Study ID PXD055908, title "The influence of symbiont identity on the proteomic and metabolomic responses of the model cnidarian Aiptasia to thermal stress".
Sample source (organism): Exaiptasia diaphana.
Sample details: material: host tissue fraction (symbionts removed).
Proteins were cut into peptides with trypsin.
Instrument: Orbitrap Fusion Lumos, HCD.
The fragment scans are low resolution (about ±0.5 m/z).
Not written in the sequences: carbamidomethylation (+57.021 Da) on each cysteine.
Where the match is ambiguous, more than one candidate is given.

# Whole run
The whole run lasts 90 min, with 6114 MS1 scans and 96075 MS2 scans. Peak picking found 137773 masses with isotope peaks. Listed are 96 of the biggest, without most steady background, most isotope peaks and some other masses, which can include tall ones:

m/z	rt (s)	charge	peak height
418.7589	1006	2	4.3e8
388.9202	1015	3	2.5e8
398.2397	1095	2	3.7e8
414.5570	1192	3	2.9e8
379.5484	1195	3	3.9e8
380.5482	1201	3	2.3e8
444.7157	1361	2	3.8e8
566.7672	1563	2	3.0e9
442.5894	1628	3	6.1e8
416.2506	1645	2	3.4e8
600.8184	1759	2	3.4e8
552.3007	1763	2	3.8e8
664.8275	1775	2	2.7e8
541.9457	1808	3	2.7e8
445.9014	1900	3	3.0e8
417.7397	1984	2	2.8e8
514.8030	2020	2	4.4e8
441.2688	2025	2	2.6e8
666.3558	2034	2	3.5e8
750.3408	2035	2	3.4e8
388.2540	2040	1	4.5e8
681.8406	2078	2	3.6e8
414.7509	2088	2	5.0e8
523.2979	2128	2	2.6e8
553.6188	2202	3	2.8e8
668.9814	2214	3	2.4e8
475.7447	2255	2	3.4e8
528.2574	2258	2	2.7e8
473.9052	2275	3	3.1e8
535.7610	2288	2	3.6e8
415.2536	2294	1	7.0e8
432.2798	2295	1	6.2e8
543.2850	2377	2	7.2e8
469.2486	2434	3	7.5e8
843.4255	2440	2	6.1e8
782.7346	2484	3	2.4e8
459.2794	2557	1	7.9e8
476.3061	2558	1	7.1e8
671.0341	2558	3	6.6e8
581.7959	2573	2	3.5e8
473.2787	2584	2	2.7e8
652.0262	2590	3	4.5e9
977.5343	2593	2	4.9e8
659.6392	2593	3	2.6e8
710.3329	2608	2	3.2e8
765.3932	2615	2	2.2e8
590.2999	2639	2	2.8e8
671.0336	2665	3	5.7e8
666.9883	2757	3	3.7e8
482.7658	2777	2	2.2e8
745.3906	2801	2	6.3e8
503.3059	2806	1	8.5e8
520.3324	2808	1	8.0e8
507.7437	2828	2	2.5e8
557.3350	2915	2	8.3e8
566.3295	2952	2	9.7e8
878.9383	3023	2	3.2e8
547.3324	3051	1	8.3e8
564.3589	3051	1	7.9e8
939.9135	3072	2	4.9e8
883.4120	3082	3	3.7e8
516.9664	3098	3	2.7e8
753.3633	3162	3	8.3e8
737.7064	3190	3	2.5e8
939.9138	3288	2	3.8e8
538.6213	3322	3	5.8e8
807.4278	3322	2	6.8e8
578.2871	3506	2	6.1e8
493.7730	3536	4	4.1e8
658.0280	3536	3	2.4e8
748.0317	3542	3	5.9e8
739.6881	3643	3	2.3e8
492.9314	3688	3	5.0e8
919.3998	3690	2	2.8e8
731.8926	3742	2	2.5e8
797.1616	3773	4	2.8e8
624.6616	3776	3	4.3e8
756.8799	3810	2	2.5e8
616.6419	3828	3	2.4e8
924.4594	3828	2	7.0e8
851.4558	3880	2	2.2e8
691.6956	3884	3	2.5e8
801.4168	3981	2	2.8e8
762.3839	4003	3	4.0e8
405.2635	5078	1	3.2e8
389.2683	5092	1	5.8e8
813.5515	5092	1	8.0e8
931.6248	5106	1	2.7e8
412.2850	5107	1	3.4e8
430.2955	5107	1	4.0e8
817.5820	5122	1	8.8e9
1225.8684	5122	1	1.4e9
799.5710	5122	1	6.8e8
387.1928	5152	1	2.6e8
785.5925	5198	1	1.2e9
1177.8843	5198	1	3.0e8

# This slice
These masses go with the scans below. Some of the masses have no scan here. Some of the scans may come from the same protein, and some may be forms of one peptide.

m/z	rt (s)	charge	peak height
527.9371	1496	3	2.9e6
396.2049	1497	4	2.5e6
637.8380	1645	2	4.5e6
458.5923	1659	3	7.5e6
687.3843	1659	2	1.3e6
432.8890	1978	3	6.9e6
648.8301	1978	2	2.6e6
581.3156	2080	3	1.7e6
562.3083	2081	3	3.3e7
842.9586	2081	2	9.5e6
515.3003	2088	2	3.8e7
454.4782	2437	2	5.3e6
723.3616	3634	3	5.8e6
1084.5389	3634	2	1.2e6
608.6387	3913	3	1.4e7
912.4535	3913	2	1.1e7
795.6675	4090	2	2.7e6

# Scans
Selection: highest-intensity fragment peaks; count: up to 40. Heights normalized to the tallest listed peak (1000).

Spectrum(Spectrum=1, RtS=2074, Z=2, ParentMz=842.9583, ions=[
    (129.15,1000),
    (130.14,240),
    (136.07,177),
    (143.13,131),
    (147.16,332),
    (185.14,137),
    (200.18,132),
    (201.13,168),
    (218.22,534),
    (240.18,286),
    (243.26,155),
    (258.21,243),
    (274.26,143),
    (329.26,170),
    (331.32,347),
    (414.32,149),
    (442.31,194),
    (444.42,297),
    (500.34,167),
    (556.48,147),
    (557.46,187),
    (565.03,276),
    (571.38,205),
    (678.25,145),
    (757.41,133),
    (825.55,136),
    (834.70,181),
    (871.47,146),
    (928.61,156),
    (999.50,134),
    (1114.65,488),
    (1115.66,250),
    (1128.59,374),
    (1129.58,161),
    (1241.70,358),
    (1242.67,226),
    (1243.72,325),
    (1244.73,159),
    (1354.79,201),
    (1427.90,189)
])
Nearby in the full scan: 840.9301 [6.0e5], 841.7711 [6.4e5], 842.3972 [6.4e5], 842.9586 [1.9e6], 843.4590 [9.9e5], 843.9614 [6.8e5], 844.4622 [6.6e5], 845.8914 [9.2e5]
Match: KEALEGENQELLLAK
ID confidence: very high, 99%
Interpreted peaks:
129.15 → y1-H2O
218.22 → y2
1114.65 → y10
1128.59 → b10
1241.70 → b11
331.32 → y3
147.16 → y1
1243.72 → y11
444.42 → y4
240.18 → b2-H2O
565.03 → b10²⁺
1115.66 → y10 isotope
258.21 → b2
1242.67 → b11 isotope
571.38 → b5
1354.79 → b12
442.31 → b4
1427.90 → y13
557.46 → y5
329.26 → b3
201.13 → y2-NH3
500.34 → b9²⁺
1129.58 → b10 isotope
1244.73 → y11 isotope
928.61 → y8
414.32 → a4
871.47 → b8
999.50 → b9
757.41 → b7
200.18 → y2-H2O

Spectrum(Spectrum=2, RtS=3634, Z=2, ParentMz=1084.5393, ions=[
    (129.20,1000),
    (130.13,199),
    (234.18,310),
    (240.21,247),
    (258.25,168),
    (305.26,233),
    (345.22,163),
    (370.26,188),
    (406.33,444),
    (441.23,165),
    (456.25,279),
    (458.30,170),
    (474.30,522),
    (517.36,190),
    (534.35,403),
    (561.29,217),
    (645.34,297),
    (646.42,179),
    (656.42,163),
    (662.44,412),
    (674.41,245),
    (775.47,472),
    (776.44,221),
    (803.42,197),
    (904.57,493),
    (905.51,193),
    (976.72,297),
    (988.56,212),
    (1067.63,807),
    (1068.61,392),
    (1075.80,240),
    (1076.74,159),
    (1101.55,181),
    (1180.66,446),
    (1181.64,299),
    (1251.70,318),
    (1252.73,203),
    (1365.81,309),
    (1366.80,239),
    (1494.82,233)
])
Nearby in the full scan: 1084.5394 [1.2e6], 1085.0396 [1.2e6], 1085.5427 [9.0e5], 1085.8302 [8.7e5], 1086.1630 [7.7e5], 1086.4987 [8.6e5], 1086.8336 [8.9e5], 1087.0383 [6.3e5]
Match: SEKESLENALYELQQTASK
ID confidence: very high, 99%
Interpreted peaks:
129.20 → y1-H2O
1067.63 → y9
474.30 → b4
904.57 → y8
775.47 → y7
1180.66 → y10
406.33 → y4
662.44 → y6
534.35 → y5
1068.61 → y9 isotope
1251.70 → y11
234.18 → y2
1365.81 → y12
1181.64 → y10 isotope
645.34 → y6-NH3
976.72 → y17²⁺
456.25 → b4-H2O
674.41 → b6
1075.80 → p-H2O²⁺
1366.80 → y12 isotope
1494.82 → y13
305.26 → y3
776.44 → y7 isotope
561.29 → b5
988.56 → b9
1252.73 → y11 isotope
803.42 → b7
905.51 → y8 isotope
517.36 → y5-NH3
1101.55 → b10
656.42 → b6-H2O
345.22 → b3

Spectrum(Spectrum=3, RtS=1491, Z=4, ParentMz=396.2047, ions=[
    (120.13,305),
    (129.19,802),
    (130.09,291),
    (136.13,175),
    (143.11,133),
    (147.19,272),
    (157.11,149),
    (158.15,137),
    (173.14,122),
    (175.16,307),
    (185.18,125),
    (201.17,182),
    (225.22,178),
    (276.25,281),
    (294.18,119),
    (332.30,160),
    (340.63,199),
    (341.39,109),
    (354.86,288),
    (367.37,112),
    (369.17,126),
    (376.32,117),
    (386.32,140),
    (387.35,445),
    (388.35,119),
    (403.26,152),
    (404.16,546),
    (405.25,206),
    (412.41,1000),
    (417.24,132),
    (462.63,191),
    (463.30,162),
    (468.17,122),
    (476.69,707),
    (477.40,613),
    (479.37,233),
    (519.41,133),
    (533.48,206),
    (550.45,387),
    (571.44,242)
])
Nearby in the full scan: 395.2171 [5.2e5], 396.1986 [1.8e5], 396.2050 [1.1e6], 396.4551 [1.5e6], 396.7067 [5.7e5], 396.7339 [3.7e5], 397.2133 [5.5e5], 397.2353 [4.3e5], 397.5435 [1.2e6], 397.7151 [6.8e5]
Match: ERDGLHDELLQTR
ID confidence: very high, 99%
Interpreted peaks:
412.41 → b7²⁺
476.69 → b8²⁺
404.16 → y3
175.16 → y1
354.86 → b6²⁺
276.25 → y2
571.44 → b5
405.25 → y3 isotope
533.48 → b9²⁺
201.17 → b3²⁺
157.11 → y1-H2O

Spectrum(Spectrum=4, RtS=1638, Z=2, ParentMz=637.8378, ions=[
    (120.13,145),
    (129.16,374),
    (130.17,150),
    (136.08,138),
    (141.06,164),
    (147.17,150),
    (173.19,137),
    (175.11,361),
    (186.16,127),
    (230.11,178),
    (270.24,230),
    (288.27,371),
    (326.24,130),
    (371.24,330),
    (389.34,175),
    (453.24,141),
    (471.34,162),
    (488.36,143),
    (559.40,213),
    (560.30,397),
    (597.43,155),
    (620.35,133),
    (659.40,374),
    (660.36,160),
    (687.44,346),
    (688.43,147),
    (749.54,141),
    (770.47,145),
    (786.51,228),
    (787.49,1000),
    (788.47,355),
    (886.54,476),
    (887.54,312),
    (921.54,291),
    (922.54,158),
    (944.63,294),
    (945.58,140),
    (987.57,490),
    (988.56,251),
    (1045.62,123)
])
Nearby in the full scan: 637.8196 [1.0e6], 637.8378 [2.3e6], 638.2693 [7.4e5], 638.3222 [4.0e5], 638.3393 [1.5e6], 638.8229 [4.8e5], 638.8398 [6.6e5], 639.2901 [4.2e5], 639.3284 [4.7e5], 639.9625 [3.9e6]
Match: SSLTVQVNAAER
ID confidence: very high, 99%
Interpreted peaks:
787.49 → y7
987.57 → y9
886.54 → y8
560.30 → y5
659.40 → y6
288.27 → b3
175.11 → b2 or y1
788.47 → y7 isotope
371.24 → b4-H2O
887.54 → y8 isotope
988.56 → y9 isotope
270.24 → b3-H2O
389.34 → b4
471.34 → b5-NH3
660.36 → y6 isotope
147.17 → a2
770.47 → y7-NH3
488.36 → b5

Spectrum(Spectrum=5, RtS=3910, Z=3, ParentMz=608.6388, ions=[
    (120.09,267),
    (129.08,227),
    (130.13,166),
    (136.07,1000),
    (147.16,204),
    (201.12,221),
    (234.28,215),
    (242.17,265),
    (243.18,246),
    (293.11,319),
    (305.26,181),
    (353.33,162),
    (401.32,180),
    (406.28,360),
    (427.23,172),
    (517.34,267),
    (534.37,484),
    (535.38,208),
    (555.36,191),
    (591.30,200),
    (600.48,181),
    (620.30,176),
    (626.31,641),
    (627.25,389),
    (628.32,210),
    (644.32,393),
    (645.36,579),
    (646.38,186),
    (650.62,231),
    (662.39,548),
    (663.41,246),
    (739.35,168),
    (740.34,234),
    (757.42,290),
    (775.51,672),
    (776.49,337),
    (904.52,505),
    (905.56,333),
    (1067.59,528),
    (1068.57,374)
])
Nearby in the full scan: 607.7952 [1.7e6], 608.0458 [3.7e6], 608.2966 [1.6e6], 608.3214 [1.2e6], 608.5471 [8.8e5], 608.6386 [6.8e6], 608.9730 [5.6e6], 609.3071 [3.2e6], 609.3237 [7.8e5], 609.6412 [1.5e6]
Against scan 2, this peptide measures about 344.17 Da lighter. Recurring here: scan 2's y2, y3, y4, y5, y6, y7, y8 and y9. Moved by the same mass: scan 2's b9 to 644.32 (b6 here), b10 to 757.42 (b7 here).
Match: ESLENALYELQQTASK
ID confidence: very high, 99%
Interpreted peaks:
136.07 → imm Y
775.51 → y7
626.31 → y11²⁺ or b6-H2O
645.36 → y6-NH3 or b11²⁺
662.39 → y6
1067.59 → y9
904.52 → y8
534.37 → y5
644.32 → b6
1068.57 → y9 isotope
406.28 → y4
776.49 → y7 isotope
905.56 → y8 isotope
757.42 → b7
517.34 → y5-NH3
663.41 → y6 isotope
740.34 → b7-NH3
129.08 → y1-H2O
234.28 → y2
535.38 → y5 isotope
147.16 → y1
591.30 → y10²⁺
555.36 → b5-H2O
305.26 → y3

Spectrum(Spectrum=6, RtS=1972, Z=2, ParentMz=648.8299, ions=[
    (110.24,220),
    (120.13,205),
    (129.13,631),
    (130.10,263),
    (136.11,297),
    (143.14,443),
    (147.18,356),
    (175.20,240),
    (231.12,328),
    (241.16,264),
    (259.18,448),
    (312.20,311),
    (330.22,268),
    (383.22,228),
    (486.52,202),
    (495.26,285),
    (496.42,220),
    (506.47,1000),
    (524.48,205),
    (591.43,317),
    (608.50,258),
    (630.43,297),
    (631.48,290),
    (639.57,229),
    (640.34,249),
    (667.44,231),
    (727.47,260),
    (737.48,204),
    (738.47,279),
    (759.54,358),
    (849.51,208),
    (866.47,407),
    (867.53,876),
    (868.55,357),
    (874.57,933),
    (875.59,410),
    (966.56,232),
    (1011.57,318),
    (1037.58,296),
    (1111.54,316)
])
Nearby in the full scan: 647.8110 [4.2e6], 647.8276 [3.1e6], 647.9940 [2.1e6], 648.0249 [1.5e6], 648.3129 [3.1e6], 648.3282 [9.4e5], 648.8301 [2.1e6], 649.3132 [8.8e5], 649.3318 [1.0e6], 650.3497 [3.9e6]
Match: DGLHDELLQTR
ID confidence: high, 95%
Interpreted peaks:
506.47 → y8²⁺
874.57 → y7
875.59 → y7 isotope
759.54 → y6
1011.57 → y8
591.43 → y10²⁺
630.43 → y5
175.20 → y1
667.44 → b6
110.24 → imm H

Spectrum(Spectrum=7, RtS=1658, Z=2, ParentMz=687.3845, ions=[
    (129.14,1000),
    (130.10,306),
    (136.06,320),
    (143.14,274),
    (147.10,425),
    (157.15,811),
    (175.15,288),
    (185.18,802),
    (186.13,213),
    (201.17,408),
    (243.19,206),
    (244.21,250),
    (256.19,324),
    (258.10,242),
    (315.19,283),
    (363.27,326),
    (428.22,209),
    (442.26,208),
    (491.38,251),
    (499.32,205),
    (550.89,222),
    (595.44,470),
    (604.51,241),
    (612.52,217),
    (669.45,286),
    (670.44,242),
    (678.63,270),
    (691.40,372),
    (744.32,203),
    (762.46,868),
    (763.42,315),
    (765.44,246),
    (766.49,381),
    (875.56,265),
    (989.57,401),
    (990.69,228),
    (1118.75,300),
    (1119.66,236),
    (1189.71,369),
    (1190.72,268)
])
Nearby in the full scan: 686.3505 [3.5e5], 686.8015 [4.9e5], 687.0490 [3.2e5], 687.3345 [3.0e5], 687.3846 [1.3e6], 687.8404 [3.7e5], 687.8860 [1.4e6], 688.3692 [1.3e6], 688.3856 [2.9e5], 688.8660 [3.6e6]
Match: ALAENIASLKSEK
ID confidence: very high, 99%
Interpreted peaks:
129.14 → y1-H2O
762.46 → y7
157.15 → a2
185.18 → b2
595.44 → y11²⁺
147.10 → y1
989.57 → y9
691.40 → y6
1189.71 → y11
363.27 → y3
256.19 → b3
763.42 → y7 isotope
1118.75 → y10
678.63 → p-H2O²⁺
1190.72 → y11 isotope
875.56 → y8
491.38 → y4
258.10 → y2-H2O
604.51 → y5
1119.66 → y10 isotope
990.69 → y9 isotope
550.89 → y10-H2O²⁺
612.52 → b6
499.32 → b5

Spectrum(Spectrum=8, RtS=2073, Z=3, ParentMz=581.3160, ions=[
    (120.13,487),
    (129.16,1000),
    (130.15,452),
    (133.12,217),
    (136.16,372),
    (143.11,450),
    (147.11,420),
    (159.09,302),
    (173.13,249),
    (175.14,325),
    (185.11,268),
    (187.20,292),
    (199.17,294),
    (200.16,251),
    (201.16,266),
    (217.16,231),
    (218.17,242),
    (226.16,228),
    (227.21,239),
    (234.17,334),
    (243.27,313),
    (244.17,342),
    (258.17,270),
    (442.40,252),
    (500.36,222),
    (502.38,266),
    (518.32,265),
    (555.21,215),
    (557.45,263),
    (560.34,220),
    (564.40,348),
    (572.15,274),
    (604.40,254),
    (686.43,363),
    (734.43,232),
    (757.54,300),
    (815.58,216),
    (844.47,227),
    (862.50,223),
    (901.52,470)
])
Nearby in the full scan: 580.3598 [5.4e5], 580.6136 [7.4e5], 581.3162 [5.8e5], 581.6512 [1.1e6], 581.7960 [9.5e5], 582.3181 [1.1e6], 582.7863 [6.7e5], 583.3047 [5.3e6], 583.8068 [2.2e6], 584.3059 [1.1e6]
Match: no confident match

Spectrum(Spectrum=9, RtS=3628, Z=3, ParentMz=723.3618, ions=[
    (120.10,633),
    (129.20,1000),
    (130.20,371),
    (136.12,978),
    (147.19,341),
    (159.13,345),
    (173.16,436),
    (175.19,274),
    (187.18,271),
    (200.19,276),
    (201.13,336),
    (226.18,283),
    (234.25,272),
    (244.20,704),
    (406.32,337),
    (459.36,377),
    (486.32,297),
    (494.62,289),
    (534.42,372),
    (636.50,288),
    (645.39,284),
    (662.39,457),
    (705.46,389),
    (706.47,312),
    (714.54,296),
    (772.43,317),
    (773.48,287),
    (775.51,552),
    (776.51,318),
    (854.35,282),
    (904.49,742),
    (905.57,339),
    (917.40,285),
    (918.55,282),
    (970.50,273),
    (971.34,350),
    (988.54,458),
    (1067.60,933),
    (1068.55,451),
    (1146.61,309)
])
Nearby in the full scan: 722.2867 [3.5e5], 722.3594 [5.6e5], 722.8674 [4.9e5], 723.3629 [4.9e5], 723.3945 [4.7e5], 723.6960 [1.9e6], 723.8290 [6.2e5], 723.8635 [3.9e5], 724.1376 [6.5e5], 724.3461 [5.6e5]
Same neutral mass as scan 2, in a different charge state and at about the same time. Recurring here: scan 2's b9, y2, y4, y6, y7, y8 and y9.
Match: SEKESLENALYELQQTASK
ID confidence: very high, 99%
Interpreted peaks:
129.20 → y1-H2O
136.12 → imm Y
1067.60 → y9
904.49 → y8
775.51 → y7
988.54 → b9
662.39 → y6
1068.55 → y9 isotope
173.16 → b3²⁺
459.36 → b8²⁺
534.42 → y5 or y9²⁺
147.19 → y1
905.57 → y8 isotope
406.32 → y4
776.51 → y7 isotope
494.62 → b9²⁺
917.40 → b8
645.39 → y6-NH3
970.50 → b9-H2O
234.25 → y2

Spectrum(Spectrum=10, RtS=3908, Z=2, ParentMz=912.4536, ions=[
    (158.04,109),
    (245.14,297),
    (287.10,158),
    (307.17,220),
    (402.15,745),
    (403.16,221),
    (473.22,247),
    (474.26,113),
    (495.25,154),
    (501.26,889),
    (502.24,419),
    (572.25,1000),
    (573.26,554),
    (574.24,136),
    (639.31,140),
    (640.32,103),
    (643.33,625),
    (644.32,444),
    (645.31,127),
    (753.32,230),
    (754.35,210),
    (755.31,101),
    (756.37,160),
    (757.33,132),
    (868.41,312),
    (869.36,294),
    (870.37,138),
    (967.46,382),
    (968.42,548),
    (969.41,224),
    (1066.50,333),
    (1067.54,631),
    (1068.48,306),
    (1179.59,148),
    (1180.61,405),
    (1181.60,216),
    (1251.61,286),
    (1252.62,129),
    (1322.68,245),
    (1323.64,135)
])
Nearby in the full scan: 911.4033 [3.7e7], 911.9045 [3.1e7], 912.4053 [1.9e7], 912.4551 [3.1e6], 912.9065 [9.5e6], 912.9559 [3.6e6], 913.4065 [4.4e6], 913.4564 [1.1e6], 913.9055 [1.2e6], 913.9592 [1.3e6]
Relative to scan 2, this peptide measures about 344.17 Da lighter. Recurring here: scan 2's y9, y10 and y11. Shifted by that mass: that scan's b10 to 757.33 (b7 here).
Match: ESLENALYELQQTASK
ID confidence: low, 60%
Interpreted peaks:
1067.54 → y9
1180.61 → y10
1068.48 → y9 isotope
1251.61 → y11
1181.60 → y10 isotope
287.10 → y3-H2O
757.33 → b7
1252.62 → y11 isotope

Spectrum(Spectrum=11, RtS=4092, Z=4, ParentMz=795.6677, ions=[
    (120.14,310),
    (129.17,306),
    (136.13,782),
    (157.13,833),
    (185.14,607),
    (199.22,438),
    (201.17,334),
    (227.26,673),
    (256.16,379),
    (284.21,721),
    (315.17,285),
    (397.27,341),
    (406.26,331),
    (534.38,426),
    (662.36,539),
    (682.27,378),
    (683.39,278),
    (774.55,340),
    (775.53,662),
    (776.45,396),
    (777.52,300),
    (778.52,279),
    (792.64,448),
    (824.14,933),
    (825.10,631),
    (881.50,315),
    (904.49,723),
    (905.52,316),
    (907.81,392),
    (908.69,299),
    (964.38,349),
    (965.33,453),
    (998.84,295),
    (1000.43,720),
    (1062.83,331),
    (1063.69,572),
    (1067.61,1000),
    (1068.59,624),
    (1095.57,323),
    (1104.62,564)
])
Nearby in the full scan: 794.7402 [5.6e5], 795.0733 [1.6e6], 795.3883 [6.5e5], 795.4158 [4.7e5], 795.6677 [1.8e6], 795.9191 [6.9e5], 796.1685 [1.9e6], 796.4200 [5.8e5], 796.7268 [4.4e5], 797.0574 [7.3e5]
Match: ALAENIASLKSEKESLENALYELQQTASK via the M+1 peak
ID confidence: high, 90%
Interpreted peaks:
1067.61 → y9
157.13 → a2
136.13 → imm Y
904.49 → y8
1000.43 → b19²⁺
775.53 → y7
1068.59 → y9 isotope
185.14 → b2
662.36 → y6
534.38 → y5
776.45 → y7 isotope
907.81 → b17²⁺
256.16 → b3
964.38 → b18²⁺
406.26 → y4
905.52 → y8 isotope
129.17 → y1-H2O
998.84 → y27³⁺

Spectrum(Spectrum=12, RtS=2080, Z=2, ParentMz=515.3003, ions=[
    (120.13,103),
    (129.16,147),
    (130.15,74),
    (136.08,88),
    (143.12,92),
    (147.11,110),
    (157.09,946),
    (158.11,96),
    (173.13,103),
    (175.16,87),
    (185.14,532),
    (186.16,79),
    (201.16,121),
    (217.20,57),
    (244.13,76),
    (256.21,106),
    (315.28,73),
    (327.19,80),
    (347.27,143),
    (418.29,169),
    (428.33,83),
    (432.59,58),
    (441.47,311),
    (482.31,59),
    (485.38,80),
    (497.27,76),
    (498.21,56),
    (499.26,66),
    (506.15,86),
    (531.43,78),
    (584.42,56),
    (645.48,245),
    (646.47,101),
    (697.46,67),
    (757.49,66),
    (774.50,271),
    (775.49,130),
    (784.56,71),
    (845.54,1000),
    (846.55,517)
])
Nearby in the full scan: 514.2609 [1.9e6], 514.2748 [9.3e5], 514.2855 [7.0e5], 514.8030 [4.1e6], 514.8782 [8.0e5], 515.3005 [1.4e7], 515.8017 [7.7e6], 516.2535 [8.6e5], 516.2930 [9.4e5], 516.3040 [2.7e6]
Compared with scan 7, this peptide measures about 344.17 Da lighter. Recurring here: that scan's b2, b3, b5 and y1. Shifted by that mass: that scan's y6 to 347.27 (y3 here), y7 to 418.29 (y4 here), y8 to 531.43 (y5 here), y9 to 645.48 (y6 here), y10 to 774.50 (y7 here).
Match: ALAENIASLK
ID confidence: very high, 99%
Interpreted peaks:
845.54 → y8
157.09 → a2
185.14 → b2
846.55 → y8 isotope
774.50 → y7
645.48 → y6
418.29 → y4
129.16 → y1-H2O
347.27 → y3
775.49 → y7 isotope
147.11 → y1
256.21 → b3
646.47 → y6 isotope
506.15 → p-H2O²⁺
531.43 → y5
499.26 → b5
757.49 → y7-NH3
482.31 → b5-NH3
584.42 → a6

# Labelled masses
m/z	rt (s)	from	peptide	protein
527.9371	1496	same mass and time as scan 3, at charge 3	ERDGLHDELLQTR	Rootletin-like coiled-coil domain-containing protein (A0A913X998)
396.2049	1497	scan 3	ERDGLHDELLQTR	Rootletin-like coiled-coil domain-containing protein (A0A913X998)
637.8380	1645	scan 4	SSLTVQVNAAER	Rootletin-like coiled-coil domain-containing protein (A0A913X998)
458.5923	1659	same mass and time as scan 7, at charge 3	ALAENIASLKSEK	Rootletin-like coiled-coil domain-containing protein (A0A913X998)
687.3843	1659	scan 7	ALAENIASLKSEK	Rootletin-like coiled-coil domain-containing protein (A0A913X998)
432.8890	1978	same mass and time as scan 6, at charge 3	DGLHDELLQTR	Rootletin-like coiled-coil domain-containing protein (A0A913X998)
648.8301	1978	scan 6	DGLHDELLQTR	Rootletin-like coiled-coil domain-containing protein (A0A913X998)
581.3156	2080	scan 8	no label	-
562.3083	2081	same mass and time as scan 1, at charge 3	KEALEGENQELLLAK	Rootletin-like coiled-coil domain-containing protein (A0A913X998)
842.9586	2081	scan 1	KEALEGENQELLLAK	Rootletin-like coiled-coil domain-containing protein (A0A913X998)
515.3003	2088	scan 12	ALAENIASLK	Rootletin-like coiled-coil domain-containing protein (A0A913X998)
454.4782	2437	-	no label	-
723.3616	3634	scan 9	SEKESLENALYELQQTASK	Rootletin-like coiled-coil domain-containing protein (A0A913X998)
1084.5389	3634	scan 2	SEKESLENALYELQQTASK	Rootletin-like coiled-coil domain-containing protein (A0A913X998)
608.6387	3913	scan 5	ESLENALYELQQTASK	Rootletin-like coiled-coil domain-containing protein (A0A913X998)
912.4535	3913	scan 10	ESLENALYELQQTASK (uncertain)	Rootletin-like coiled-coil domain-containing protein (A0A913X998), if the peptide is right
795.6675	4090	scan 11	ALAENIASLKSEKESLENALYELQQTASK via the M+1 peak	Rootletin-like coiled-coil domain-containing protein (A0A913X998)

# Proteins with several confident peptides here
- Scans 1, 2, 3, 4, 5, 6, 7, 9, 11 and 12: 9 peptides of Rootletin-like coiled-coil domain-containing protein (A0A913X998). These scans cover residues 883-895, 920-931, 935-963 and 968-982 of its 2159 residues. Scan 10 may belong here too.